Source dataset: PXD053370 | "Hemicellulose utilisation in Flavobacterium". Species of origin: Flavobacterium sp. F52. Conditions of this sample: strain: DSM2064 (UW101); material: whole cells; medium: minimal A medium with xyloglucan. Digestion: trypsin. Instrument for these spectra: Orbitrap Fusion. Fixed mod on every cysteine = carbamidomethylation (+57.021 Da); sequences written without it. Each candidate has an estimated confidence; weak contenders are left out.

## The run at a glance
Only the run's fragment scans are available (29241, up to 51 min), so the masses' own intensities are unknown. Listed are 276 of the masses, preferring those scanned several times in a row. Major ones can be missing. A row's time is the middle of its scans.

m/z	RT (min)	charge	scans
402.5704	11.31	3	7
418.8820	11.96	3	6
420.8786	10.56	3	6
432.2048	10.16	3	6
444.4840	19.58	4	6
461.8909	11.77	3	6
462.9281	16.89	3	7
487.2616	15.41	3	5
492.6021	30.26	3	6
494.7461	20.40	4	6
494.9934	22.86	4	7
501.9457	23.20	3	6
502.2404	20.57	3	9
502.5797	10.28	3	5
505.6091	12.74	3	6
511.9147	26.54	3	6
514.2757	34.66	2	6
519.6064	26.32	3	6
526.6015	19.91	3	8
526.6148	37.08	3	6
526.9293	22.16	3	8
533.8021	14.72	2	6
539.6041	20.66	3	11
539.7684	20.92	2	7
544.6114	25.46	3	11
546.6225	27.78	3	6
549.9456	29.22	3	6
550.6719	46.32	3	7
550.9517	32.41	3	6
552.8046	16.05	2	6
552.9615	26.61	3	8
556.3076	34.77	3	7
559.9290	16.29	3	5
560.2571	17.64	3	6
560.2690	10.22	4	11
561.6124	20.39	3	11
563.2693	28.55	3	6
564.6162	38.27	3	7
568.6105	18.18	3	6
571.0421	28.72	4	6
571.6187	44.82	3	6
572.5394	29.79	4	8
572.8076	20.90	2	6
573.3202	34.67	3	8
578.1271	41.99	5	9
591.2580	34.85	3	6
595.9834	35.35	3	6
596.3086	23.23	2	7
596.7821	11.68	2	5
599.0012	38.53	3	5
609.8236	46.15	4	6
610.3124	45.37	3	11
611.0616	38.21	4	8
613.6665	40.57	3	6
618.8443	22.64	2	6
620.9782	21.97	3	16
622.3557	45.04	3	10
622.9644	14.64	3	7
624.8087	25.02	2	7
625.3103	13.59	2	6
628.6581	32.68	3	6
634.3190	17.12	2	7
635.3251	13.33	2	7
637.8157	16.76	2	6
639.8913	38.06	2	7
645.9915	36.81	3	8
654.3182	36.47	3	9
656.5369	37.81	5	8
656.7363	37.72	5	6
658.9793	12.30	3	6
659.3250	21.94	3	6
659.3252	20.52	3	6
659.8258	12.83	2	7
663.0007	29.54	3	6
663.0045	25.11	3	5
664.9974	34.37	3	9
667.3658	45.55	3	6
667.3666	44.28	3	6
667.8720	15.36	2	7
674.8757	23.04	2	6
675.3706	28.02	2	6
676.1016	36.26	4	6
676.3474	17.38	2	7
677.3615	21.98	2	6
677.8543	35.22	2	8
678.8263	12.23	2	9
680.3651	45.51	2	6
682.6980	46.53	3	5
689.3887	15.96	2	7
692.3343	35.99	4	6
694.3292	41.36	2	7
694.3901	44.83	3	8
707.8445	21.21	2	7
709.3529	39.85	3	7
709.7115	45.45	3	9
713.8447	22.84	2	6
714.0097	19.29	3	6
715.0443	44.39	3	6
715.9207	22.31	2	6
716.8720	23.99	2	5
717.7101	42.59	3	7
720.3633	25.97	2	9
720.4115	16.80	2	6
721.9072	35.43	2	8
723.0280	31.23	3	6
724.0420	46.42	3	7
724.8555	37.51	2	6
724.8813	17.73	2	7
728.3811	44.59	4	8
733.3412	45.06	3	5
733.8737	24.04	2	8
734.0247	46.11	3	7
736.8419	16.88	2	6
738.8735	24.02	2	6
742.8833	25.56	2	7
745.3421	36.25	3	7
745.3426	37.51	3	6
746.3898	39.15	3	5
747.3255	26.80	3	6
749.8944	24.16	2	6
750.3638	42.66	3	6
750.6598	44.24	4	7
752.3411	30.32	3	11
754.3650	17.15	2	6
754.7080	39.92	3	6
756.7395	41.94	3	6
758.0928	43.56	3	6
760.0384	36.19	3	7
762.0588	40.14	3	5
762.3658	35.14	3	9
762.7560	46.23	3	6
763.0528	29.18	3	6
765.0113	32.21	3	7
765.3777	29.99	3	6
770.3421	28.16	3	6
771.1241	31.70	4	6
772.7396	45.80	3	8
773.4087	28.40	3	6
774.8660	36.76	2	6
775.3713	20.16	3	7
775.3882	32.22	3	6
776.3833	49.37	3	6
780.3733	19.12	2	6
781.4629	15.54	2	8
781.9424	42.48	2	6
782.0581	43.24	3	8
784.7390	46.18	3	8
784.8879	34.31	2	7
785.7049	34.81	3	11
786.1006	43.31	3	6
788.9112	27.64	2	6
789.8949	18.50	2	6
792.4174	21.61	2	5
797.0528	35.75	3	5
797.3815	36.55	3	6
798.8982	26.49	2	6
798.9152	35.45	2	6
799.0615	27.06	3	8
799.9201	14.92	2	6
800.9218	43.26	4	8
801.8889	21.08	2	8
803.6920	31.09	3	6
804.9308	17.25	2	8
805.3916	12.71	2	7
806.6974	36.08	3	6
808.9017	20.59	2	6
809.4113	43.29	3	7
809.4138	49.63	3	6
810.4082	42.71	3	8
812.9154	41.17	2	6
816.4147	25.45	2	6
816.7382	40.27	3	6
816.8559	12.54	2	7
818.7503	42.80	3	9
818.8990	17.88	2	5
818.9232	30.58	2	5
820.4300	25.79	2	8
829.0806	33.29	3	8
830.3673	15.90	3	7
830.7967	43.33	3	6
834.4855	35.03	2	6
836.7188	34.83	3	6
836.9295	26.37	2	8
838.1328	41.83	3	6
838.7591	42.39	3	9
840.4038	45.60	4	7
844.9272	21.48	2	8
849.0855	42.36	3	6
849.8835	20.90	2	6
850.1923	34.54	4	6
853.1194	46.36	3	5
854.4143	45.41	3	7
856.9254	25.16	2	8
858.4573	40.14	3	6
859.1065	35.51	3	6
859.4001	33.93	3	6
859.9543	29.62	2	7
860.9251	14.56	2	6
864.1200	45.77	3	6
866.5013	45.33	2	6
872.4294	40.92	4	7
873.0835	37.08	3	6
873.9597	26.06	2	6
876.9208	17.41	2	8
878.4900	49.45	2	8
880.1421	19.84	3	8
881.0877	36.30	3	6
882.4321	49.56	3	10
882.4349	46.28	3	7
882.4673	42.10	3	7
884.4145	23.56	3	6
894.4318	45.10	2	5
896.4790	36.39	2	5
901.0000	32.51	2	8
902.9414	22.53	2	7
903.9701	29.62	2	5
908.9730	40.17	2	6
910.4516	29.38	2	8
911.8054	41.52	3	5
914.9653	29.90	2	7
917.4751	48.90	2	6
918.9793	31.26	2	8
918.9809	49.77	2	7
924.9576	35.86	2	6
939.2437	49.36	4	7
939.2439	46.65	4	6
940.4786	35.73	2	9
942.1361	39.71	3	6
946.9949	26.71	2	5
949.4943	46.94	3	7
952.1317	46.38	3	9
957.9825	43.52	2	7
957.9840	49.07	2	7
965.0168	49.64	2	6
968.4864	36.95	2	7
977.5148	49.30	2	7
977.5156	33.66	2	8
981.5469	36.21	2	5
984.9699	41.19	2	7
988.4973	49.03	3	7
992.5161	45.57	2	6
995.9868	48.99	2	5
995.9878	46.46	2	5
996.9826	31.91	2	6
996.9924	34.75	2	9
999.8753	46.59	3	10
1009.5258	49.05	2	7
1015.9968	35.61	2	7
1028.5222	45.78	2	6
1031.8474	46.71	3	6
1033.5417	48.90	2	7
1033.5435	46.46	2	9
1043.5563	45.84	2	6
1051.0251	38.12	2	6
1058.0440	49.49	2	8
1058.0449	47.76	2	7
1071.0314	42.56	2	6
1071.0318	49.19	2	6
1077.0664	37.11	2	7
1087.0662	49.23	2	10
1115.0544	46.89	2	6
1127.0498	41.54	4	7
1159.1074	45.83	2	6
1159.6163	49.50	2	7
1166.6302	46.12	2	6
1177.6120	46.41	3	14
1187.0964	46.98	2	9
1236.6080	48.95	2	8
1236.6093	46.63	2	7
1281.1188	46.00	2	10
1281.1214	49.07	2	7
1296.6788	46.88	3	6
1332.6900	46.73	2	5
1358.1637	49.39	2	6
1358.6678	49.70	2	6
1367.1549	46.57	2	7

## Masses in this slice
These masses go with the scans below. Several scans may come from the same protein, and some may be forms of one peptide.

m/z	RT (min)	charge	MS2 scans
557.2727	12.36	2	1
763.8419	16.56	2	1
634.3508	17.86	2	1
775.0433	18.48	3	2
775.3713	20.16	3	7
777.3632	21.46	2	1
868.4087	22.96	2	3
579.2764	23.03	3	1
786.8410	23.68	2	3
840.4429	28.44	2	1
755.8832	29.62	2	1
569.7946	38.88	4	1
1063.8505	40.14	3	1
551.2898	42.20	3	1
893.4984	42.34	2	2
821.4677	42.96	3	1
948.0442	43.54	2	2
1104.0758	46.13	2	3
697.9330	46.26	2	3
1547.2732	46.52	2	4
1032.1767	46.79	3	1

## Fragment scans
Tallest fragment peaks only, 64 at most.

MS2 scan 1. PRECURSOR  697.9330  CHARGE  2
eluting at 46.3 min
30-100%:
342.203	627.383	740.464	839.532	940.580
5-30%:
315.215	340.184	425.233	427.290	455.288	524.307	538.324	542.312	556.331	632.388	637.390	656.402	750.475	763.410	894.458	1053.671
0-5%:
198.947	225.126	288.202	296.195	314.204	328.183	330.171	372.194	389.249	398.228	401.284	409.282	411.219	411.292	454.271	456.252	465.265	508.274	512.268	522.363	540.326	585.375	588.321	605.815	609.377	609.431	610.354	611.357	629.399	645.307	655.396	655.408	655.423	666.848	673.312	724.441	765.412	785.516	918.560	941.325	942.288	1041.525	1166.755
First choice: IDIITVLPELLR - very strong
Peak assignments: y2 = 288.20, y3 = 401.28, y5 = 627.38, y6 = 740.46, y7 = 839.53, y8 = 940.58, y9 = 1053.67, y10 = 1166.76, b3 = 342.20, b4 = 455.29, b5 = 556.33, b6 = 655.41, y5-H2O = 609.38, y5-NH3 = 610.35, y11-H2O^2 = 632.39, b5-H2O = 538.32, b6-H2O = 637.39, b7-H2O = 750.48, a3 = 314.20, a4 = 427.29, int. LPE = 340.18

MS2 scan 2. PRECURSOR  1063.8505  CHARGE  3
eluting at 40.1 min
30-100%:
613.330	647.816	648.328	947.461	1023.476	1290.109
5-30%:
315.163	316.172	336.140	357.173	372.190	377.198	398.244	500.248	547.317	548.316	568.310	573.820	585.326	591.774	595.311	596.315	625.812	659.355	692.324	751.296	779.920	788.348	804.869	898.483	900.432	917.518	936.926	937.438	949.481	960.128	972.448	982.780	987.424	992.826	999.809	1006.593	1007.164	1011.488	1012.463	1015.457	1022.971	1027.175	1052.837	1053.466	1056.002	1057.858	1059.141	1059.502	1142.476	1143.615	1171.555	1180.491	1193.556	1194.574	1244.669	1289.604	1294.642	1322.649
First choice: no reliable match

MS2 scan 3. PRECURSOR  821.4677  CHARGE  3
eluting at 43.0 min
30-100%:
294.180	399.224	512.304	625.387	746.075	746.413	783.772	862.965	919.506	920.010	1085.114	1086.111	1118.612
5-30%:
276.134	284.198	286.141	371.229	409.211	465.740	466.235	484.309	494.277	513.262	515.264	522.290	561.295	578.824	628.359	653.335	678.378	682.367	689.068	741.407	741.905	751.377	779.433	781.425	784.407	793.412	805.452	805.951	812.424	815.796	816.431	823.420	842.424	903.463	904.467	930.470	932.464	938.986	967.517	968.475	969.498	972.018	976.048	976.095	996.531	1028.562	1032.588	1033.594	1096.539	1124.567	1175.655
First choice: ILGDLILDKPEVLIHDGVLDFK - very strong
Peak assignments: y2 = 294.18, y3 = 409.21, y4 = 522.29, y6 = 678.38, y7 = 793.41, y8 = 930.47, y8^2 = 465.74, y10^2 = 578.82, y11^2 = 628.36, y13^2 = 741.41, y14^2 = 805.45, y15^2 = 862.97, y16^2 = 919.51, y17^2 = 976.05, y18^2 = 1032.59, y20^2 = 1118.61, y20^3 = 746.08, y21^3 = 783.77, b3 = 284.20, b4 = 399.22, b5 = 512.30, b6 = 625.39, b20^2 = 1085.11, y17-NH3^2 = 967.52, a4 = 371.23, precursor-NH3^3 = 815.80, int. LGD = 286.14, y13^2 iso1 = 741.91, y20^3 iso1 = 746.41, y14^2 iso1 = 805.95, y16^2 iso1 = 920.01

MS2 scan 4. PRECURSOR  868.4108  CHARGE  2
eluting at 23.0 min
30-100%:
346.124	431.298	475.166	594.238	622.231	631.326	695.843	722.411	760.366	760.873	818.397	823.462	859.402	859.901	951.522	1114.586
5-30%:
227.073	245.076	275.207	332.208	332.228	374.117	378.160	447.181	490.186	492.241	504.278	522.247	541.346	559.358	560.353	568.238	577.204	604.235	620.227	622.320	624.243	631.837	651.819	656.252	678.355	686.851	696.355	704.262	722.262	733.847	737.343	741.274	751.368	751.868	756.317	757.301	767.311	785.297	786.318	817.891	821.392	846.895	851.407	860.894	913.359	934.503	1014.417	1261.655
First choice: TDEEFYQTYQVGKK - very strong
Peak assignments: y2 = 275.21, y3 = 332.23, y4 = 431.30, y5 = 559.36, y6 = 722.41, y7 = 823.46, y8 = 951.52, y9 = 1114.59, y10 = 1261.66, y10^2 = 631.33, y11^2 = 695.84, y12^2 = 760.37, y13^2 = 817.89, b3 = 346.12, b4 = 475.17, b5 = 622.23, b6 = 785.30, b7 = 913.36, b8 = 1014.42, y8-NH3 = 934.50, y10-H2O^2 = 622.32, y11-H2O^2 = 686.85, y12-H2O^2 = 751.37, y12-NH3^2 = 751.87, b5-H2O = 604.24, a5 = 594.24, a6 = 757.30, precursor-H2O^2 = 859.40, precursor-NH3^2 = 859.90, int. DE = 245.08, int. DEE = 374.12, int. TYQV = 492.24, int. EFYQ = 568.24, y12^2 iso1 = 760.87

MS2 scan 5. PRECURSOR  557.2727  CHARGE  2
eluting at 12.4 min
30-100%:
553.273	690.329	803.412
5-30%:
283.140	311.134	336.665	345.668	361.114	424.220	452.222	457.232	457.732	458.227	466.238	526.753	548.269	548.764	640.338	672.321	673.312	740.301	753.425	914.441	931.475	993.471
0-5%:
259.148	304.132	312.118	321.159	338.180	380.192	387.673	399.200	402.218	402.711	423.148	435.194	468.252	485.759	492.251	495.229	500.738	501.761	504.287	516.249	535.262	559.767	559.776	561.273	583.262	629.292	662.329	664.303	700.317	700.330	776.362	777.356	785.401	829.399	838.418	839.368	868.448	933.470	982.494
First choice: MNDLHEVQK - strong
Peak assignments: y5 = 640.34, y6 = 753.43, y7 = 868.45, y8 = 982.49, b3 = 361.11, b6 = 740.30, b7 = 839.37, precursor-H2O^2 = 548.27, precursor-NH3^2 = 548.76

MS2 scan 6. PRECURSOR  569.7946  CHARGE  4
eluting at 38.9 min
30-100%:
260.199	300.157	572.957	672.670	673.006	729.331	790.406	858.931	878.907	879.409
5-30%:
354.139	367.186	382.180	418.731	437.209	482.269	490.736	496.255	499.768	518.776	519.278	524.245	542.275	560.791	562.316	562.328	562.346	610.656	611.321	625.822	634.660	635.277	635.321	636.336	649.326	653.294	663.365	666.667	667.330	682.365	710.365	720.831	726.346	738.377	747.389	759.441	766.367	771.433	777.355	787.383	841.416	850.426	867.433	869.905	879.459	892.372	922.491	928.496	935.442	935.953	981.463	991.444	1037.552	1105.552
First choice: FIDAIHSELVDNYDRLDLK - very strong
Peak assignments: y2 = 260.20, y6 = 759.44, y7 = 922.49, y8^2 = 518.78, y10^2 = 625.82, y11^2 = 682.37, y13^2 = 790.41, y14^2 = 858.93, y14^3 = 572.96, y15^3 = 610.66, y17^3 = 672.67, y18^3 = 710.37, b16^3 = 634.66, b17^3 = 673.01, y12-NH3^2 = 738.38, y14-NH3^2 = 850.43, int. IDA = 300.16, int. HSE = 354.14

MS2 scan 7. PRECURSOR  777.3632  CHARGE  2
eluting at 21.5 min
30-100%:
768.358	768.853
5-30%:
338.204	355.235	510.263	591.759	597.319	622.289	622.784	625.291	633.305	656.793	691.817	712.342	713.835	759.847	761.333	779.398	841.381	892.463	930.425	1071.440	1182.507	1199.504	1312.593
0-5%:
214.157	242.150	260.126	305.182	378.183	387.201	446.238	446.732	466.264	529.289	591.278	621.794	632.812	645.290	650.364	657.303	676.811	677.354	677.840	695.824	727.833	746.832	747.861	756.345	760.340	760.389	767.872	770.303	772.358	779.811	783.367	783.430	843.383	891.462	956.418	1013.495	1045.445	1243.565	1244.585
First choice: QLLQDDEDMYKR - very strong
Peak assignments: y4 = 597.32, y5 = 712.34, y6 = 841.38, y7 = 956.42, y8 = 1071.44, y9 = 1199.50, y10 = 1312.59, y10^2 = 656.79, b2 = 242.15, b3 = 355.24, b3-NH3 = 338.20, b4-NH3 = 466.26, a2 = 214.16, precursor-H2O^2 = 768.36, precursor-NH3^2 = 768.85

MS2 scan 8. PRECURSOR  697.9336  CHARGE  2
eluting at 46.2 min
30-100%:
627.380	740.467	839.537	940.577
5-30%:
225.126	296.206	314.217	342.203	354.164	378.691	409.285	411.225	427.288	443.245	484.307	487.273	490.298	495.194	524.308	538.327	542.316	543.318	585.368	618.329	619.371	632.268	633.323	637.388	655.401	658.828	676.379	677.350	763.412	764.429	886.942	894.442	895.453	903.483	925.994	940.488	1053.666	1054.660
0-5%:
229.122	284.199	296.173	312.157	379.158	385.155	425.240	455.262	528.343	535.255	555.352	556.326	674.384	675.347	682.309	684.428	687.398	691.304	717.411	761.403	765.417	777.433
Same precursor as scan 1 and at about the same time. The peaks in common include scan 1's b3, b5, b6, y5, y6, y7, y8 and y9.
First choice: IDIITVLPELLR - very strong
Peak assignments: y5 = 627.38, y6 = 740.47, y7 = 839.54, y8 = 940.58, y9 = 1053.67, b2 = 229.12, b3 = 342.20, b5 = 556.33, b6 = 655.40, b5-H2O = 538.33, b6-H2O = 637.39, int. IITV = 427.29

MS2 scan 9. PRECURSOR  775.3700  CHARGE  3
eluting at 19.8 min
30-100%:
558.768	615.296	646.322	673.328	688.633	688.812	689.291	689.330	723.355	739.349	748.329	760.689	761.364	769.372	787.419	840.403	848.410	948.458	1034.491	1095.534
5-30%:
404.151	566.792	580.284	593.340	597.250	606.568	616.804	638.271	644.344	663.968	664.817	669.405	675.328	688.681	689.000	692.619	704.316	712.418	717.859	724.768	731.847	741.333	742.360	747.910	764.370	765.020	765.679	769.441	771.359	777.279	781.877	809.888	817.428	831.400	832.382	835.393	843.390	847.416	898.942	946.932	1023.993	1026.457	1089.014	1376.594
First choice: FNGGRPSVYHNFTTTPNN(+0.98)TAK - very weak / FNGGRPSVYHNFTTTPN(+0.98)NTAK - very weak
Peak assignments (top candidate): y8 = 847.42, y9 = 948.46, y10 = 1095.53, y15^2 = 848.41, y20^2 = 1089.01, b11^2 = 615.30, b13^2 = 739.35, b15^2 = 840.40, y12-H2O^2 = 664.82, b15-H2O^2 = 831.40, precursor-H2O^3 = 769.37

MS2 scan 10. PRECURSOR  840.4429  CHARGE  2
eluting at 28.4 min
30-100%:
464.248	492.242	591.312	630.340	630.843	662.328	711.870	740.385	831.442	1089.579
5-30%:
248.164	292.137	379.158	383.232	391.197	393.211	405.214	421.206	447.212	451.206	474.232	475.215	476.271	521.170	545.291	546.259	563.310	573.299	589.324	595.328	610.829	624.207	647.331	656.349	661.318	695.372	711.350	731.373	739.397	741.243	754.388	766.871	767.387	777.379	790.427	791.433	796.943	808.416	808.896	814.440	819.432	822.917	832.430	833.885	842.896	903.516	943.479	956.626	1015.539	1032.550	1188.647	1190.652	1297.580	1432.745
First choice: SLGYAVGELKGEDLTK - very strong
Peak assignments: y2 = 248.16, y4 = 476.27, y6 = 662.33, y7 = 790.43, y8 = 903.52, y9 = 1032.55, y10 = 1089.58, y10^2 = 545.29, y11 = 1188.65, y12^2 = 630.34, y13^2 = 711.87, y14^2 = 740.39, y15^2 = 796.94, b4 = 421.21, b5 = 492.24, b6 = 591.31, b8 = 777.38, b14 = 1432.75, b15^2 = 767.39, y9-NH3 = 1015.54, y14-H2O^2 = 731.37, b5-H2O = 474.23, b6-H2O = 573.30, a4 = 393.21, a5 = 464.25, precursor-H2O^2 = 831.44, int. GYAV = 391.20, int. LGYA = 405.21, y12^2 iso1 = 630.84

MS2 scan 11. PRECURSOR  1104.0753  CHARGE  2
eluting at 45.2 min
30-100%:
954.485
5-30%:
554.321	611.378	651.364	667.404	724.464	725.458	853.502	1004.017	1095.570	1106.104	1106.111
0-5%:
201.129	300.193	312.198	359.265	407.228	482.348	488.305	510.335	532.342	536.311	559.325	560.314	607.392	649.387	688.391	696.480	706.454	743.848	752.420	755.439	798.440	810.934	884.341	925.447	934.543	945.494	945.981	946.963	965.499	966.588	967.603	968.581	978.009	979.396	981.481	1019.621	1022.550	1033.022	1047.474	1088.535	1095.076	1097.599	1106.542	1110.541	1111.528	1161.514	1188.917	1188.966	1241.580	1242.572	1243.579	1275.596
First choice: SLVPITLELMENDTYELVK - very strong
Peak assignments: y3 = 359.27, y4 = 488.31, y5 = 651.36, y6 = 752.42, y8 = 981.48, y9 = 1110.54, y10 = 1241.58, y16^2 = 954.49, y17^2 = 1004.02, b3 = 300.19, b5 = 510.34, b6 = 611.38, b7 = 724.46, b8 = 853.50, b9 = 966.59, y16-H2O^2 = 945.49, y16-NH3^2 = 945.98, b7-H2O = 706.45, precursor-H2O^2 = 1095.08, precursor-NH3^2 = 1095.57, int. PITLE = 554.32, int. PITLEL = 667.40

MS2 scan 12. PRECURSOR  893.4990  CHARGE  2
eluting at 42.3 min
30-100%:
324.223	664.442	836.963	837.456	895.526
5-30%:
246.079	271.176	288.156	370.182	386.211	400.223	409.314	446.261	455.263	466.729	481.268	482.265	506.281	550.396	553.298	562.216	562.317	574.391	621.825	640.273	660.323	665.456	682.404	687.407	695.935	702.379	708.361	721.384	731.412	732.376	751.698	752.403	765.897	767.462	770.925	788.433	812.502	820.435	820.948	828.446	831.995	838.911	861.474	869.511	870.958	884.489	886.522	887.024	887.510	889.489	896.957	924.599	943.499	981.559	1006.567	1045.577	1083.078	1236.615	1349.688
First choice: IPLLINFIDEDEKVK - very strong
Peak assignments: y10 = 1236.62, y11 = 1349.69, y13^2 = 788.43, y14^2 = 836.96, b3 = 324.22, b5 = 550.40, b6 = 664.44, b8 = 924.60, b13^2 = 770.93, b14^2 = 820.44, y14-NH3^2 = 828.45, precursor-H2O^2 = 884.49

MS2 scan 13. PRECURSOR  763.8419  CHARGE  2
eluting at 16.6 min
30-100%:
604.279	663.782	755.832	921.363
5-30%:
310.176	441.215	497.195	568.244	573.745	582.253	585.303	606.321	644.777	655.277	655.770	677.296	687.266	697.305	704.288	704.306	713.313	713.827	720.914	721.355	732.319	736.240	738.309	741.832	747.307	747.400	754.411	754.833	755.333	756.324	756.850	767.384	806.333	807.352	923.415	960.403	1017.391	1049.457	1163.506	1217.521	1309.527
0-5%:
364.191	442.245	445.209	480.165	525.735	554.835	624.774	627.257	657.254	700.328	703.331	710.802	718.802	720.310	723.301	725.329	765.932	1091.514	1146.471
First choice: TVYNKDSDYMYK - very strong
Peak assignments: y2 = 310.18, y3 = 441.22, y4 = 604.28, y6 = 806.33, y7 = 921.36, y8 = 1049.46, y9 = 1163.51, y9^2 = 582.25, y10^2 = 663.78, y11^2 = 713.31, b3 = 364.19, b5 = 606.32, b6 = 721.36, b8 = 923.42, b10 = 1217.52, y9-NH3 = 1146.47, y9-NH3^2 = 573.75, y10-NH3 = 1309.53, y10-NH3^2 = 655.28, y11-H2O^2 = 704.31, b6-H2O = 703.33, precursor-H2O^2 = 754.83, precursor-NH3^2 = 755.33

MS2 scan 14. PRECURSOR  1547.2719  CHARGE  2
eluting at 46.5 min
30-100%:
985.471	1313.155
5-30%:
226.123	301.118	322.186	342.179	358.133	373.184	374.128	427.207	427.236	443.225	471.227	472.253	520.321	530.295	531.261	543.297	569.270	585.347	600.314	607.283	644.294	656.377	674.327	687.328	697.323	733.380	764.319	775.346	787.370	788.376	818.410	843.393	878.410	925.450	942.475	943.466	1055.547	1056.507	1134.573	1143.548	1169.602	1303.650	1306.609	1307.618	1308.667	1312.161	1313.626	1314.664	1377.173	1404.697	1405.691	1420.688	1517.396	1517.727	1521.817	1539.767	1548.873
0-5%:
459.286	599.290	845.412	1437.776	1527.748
First choice: GIDGQPQFVISYIAANLYSAPTTSNYFR - strong
Peak assignments: y2 = 322.19, y4 = 599.29, y6 = 787.37, y8 = 985.47, y9 = 1056.51, y10 = 1143.55, y11 = 1306.61, y23^2 = 1312.16, y25^2 = 1404.70, b8 = 843.39, b9 = 942.48, b10 = 1055.55, y23-NH3^2 = 1303.65, int. PQF = 373.18, int. PQFV = 472.25

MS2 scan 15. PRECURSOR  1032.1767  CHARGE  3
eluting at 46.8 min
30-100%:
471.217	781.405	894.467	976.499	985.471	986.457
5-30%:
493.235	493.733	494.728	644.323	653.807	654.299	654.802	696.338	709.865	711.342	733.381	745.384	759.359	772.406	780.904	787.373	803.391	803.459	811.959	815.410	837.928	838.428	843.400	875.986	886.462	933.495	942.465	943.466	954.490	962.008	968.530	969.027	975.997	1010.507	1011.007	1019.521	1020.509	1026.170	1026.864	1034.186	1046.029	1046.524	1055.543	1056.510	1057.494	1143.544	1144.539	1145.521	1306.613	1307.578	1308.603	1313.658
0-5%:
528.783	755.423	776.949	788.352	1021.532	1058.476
First choice: GIDGQPQFVISYIAANLYSAPTTSNYFR picked at isotope +1 - moderate / GIDGQPQFVISYIAANLYSAPTTSN(+0.98)YFR - very weak / GIDGQPQFVISYIAANLYSAPTTSNYFR(+0.98) - very weak
Peak assignments (top candidate): y6 = 787.37, y8 = 985.47, y8^2 = 493.24, y9 = 1056.51, y10 = 1143.54, y11 = 1306.61, y11^2 = 653.81, b5 = 471.22, b7 = 696.34, b8 = 843.40, b9 = 942.47, b10 = 1055.54, precursor-NH3^3 = 1026.17, y8^2 iso1 = 493.73, b9 iso1 = 943.47, y10 iso1 = 1144.54

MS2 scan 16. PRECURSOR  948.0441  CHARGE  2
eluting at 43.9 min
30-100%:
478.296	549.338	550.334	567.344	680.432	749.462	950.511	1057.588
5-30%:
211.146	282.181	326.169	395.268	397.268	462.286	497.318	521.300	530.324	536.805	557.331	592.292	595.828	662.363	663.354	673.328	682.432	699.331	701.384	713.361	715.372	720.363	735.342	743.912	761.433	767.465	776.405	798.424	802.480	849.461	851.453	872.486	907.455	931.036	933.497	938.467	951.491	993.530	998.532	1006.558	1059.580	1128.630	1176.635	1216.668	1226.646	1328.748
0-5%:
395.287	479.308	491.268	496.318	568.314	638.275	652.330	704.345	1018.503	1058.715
First choice: (+26.02)-IAALTAISAPIANAETLTK - strong
Peak assignments: y4 = 462.29, y6 = 662.36, y7 = 776.41, y10 = 1057.59, y11 = 1128.63, y13 = 1328.75, b2 = 211.15, b3 = 282.18, b4 = 395.27, b5 = 496.32, b6 = 567.34, b7 = 680.43, b8 = 767.47, b5-H2O = 478.30, b6-H2O = 549.34, b8-H2O = 749.46

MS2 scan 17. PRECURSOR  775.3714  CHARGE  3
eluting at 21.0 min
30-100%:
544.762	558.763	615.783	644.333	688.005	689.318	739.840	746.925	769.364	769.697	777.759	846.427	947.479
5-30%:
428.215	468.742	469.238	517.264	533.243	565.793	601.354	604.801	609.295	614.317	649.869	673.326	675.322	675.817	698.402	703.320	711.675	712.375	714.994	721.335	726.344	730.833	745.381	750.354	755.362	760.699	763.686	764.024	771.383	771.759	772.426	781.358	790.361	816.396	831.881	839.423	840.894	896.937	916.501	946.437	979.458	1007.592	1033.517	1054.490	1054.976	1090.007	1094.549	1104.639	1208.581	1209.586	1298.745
First choice: FN(+0.98)GGRPSVYHNFTTTPNNTAK - strong
Peak assignments: y6 = 644.33, y7 = 745.38, y8 = 846.43, y9 = 947.48, y10 = 1094.55, y11 = 1208.58, y11^2 = 604.80, y12^2 = 673.33, y19^3 = 688.01, y20^3 = 726.34, b5 = 533.24, b8 = 816.40, b9 = 979.46, b10^2 = 558.76, b11^2 = 615.78, b12^2 = 689.32, b13^2 = 739.84, b14^2 = 790.36, b15^2 = 840.89, b17^2 = 946.44, b13-H2O^2 = 730.83, b14-H2O^2 = 781.36, b15-H2O^2 = 831.88, precursor-H2O^3 = 769.36, precursor-NH3^3 = 769.70, y11 iso1 = 1209.59

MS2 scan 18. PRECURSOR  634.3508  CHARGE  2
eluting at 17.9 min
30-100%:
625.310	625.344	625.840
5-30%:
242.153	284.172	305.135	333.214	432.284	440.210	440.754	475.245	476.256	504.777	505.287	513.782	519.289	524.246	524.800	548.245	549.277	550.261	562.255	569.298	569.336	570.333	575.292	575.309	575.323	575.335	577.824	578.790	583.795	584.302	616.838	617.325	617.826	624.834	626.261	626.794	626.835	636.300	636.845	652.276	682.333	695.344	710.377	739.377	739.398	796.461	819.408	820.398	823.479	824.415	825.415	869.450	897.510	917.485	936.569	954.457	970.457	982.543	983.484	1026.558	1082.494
First choice: QLETNIHVVSK - very strong
Peak assignments: y3 = 333.21, y4 = 432.28, y5 = 569.34, y7 = 796.46, y8 = 897.51, y9 = 1026.56, y9^2 = 513.78, y10^2 = 570.33, b2 = 242.15, y8-NH3^2 = 440.75, y9-H2O^2 = 504.78, b6-NH3 = 682.33, b7-NH3 = 819.41, b8-H2O = 917.49, precursor-H2O^2 = 625.34, precursor-NH3^2 = 625.84

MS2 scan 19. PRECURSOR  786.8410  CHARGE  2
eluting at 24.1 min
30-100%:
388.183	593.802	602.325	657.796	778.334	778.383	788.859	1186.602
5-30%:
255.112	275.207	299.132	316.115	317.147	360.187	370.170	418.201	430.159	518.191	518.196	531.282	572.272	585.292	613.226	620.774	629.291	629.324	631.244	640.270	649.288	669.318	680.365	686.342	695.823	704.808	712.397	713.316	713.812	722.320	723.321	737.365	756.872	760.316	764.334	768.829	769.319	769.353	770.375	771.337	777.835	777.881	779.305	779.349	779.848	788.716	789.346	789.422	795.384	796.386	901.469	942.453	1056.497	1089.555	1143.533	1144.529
First choice: (+42.01)-SEGNSNFDEFEKK - very strong
Peak assignments: y2 = 275.21, y5 = 680.37, y6 = 795.38, y7 = 942.45, y8 = 1056.50, y9 = 1143.53, y9^2 = 572.27, y10^2 = 629.29, y11^2 = 657.80, y12^2 = 722.32, b3 = 316.12, b4 = 430.16, b6 = 631.24, y10-NH3^2 = 620.77, y11-NH3^2 = 649.29, y12-H2O^2 = 713.32, y12-NH3^2 = 713.81, b6-H2O = 613.23, precursor-H2O^2 = 777.84, precursor-NH3^2 = 778.33
Probably co-isolated: TTNAPTSDALALENR/2 at m/z 787.39, with b3 = 317.15, b4 = 388.18, y5 = 602.33, y8 = 901.47, y10 = 1089.56, y11 = 1186.60

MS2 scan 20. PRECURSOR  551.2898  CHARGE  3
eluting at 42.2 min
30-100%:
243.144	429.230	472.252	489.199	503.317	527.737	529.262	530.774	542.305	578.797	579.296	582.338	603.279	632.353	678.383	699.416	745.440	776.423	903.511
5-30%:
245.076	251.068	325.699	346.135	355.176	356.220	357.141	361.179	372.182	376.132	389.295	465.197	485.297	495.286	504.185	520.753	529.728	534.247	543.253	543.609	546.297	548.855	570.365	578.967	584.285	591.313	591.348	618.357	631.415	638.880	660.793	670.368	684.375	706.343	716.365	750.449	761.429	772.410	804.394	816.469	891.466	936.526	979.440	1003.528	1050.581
First choice: MDEILFSAIEDLKK - very strong
Peak assignments: y4 = 503.32, y5 = 632.35, y6 = 745.44, y7 = 816.47, y8 = 903.51, y9 = 1050.58, y10^2 = 582.34, y11^2 = 638.88, b4 = 489.20

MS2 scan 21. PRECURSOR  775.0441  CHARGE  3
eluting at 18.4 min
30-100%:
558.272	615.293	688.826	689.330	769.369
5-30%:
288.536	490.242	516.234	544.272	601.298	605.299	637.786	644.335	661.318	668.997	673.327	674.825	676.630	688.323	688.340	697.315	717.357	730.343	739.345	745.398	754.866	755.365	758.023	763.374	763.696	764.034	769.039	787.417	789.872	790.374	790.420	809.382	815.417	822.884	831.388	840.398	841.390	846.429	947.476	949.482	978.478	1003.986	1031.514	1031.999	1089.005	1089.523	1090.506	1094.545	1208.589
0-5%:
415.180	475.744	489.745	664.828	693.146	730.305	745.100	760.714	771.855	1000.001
Against scan 17, the neutral mass is about 0.98 Da lighter. Recurring here: scan 17's y6, y8, y9, y10, y11 and y12^2. Moved by the same mass, divided by the ion's charge: that scan's b8 to 815.42, b9 to 978.48, b10^2 to 558.27, b11^2 to 615.29, b12^2 to 688.83.
First choice: FNGGRPSVYHNFTTTPNNTAK - very strong
Peak assignments: y6 = 644.34, y8 = 846.43, y9 = 947.48, y10 = 1094.55, y11 = 1208.59, y12^2 = 673.33, y18^3 = 669.00, y19^2 = 1031.51, b8 = 815.42, b9 = 978.48, b9^2 = 489.75, b10^2 = 558.27, b11^2 = 615.29, b12^2 = 688.83, b13^2 = 739.35, b14^2 = 789.87, b15^2 = 840.40, b20^2 = 1089.01, b13-H2O^2 = 730.34, b15-H2O^2 = 831.39, a8 = 787.42, precursor-H2O^3 = 769.04, precursor-NH3^3 = 769.37, b9^2 iso1 = 490.24, b12^2 iso1 = 689.33

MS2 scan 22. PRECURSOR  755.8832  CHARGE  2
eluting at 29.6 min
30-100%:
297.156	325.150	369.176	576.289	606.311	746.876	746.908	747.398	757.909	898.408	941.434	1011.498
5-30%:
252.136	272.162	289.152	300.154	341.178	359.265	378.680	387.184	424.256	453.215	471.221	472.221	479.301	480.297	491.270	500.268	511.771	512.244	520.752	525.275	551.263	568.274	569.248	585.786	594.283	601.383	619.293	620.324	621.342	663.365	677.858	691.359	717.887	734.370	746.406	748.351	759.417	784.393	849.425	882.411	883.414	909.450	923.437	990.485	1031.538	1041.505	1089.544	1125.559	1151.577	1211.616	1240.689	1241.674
First choice: EGLSILDYDKTEK - very strong
Peak assignments: y5 = 620.32, y7 = 898.41, y8 = 1011.50, y10 = 1211.62, y10^2 = 606.31, y12^2 = 691.36, b3 = 300.15, b4 = 387.18, b5 = 500.27, b4-H2O = 369.18, a3 = 272.16, precursor-H2O^2 = 746.88

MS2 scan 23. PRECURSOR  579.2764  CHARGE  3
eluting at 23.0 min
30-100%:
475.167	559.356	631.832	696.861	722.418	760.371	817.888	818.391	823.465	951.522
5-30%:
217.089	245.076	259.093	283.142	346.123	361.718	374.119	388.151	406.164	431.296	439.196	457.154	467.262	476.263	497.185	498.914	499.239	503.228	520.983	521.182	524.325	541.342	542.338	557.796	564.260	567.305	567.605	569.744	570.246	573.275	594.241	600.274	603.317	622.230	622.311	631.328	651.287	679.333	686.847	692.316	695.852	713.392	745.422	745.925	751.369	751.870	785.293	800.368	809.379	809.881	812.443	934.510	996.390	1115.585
Same neutral mass as scan 4, in a different charge state and at about the same time. Shared peaks include scan 4's y5, y6, y7, y8, y10^2, y11^2, y12^2 and y13^2.
First choice: TDEEFYQTYQVGKK - very strong
Peak assignments: y4 = 431.30, y5 = 559.36, y6 = 722.42, y6^2 = 361.72, y7 = 823.47, y8 = 951.52, y8^2 = 476.26, y9^2 = 557.80, y10^2 = 631.33, y11^2 = 695.85, y12^2 = 760.37, y13^2 = 817.89, b3 = 346.12, b4 = 475.17, b5 = 622.23, b6 = 785.29, y8-H2O^2 = 467.26, y11-H2O^2 = 686.85, y12-H2O^2 = 751.37, y12-NH3^2 = 751.87, y13-NH3^2 = 809.38, b4-H2O = 457.15, b8-H2O = 996.39, a5 = 594.24, precursor-H2O^3 = 573.28, int. DE = 245.08, int. EE = 259.09, int. DEE = 374.12, int. FYQ = 439.20, int. DEEF = 521.18, y13-NH3^2 iso1 = 809.88, y13^2 iso1 = 818.39

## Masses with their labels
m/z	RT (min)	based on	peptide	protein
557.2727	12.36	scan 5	MNDLHEVQK	Uncharacterized protein (A0AAC9D7I6)
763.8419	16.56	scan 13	TVYNKDSDYMYK	-
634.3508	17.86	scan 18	QLETNIHVVSK	-
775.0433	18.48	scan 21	FNGGRPSVYHNFTTTPNNTAK	-
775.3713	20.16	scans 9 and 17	FN(+0.98)GGRPSVYHNFTTTPNNTAK	-
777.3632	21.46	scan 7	QLLQDDEDMYKR	-
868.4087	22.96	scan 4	TDEEFYQTYQVGKK	-
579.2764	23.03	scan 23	TDEEFYQTYQVGKK	-
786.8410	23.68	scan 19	(+42.01)-SEGNSNFDEFEKK	-
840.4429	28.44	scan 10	SLGYAVGELKGEDLTK	TonB-dependent receptor, plug (A0A444VT32)
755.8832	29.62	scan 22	EGLSILDYDKTEK	-
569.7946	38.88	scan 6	FIDAIHSELVDNYDRLDLK	-
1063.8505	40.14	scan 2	not assigned	-
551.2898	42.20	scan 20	MDEILFSAIEDLKK	-
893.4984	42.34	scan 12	IPLLINFIDEDEKVK	-
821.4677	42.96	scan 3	ILGDLILDKPEVLIHDGVLDFK	-
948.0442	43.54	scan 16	(+26.02)-IAALTAISAPIANAETLTK	-
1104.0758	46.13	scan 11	SLVPITLELMENDTYELVK	-
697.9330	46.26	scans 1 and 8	IDIITVLPELLR	-
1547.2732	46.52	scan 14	GIDGQPQFVISYIAANLYSAPTTSNYFR	-
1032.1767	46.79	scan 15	GIDGQPQFVISYIAANLYSAPTTSNYFR picked at isotope +1 (modification uncertain)	-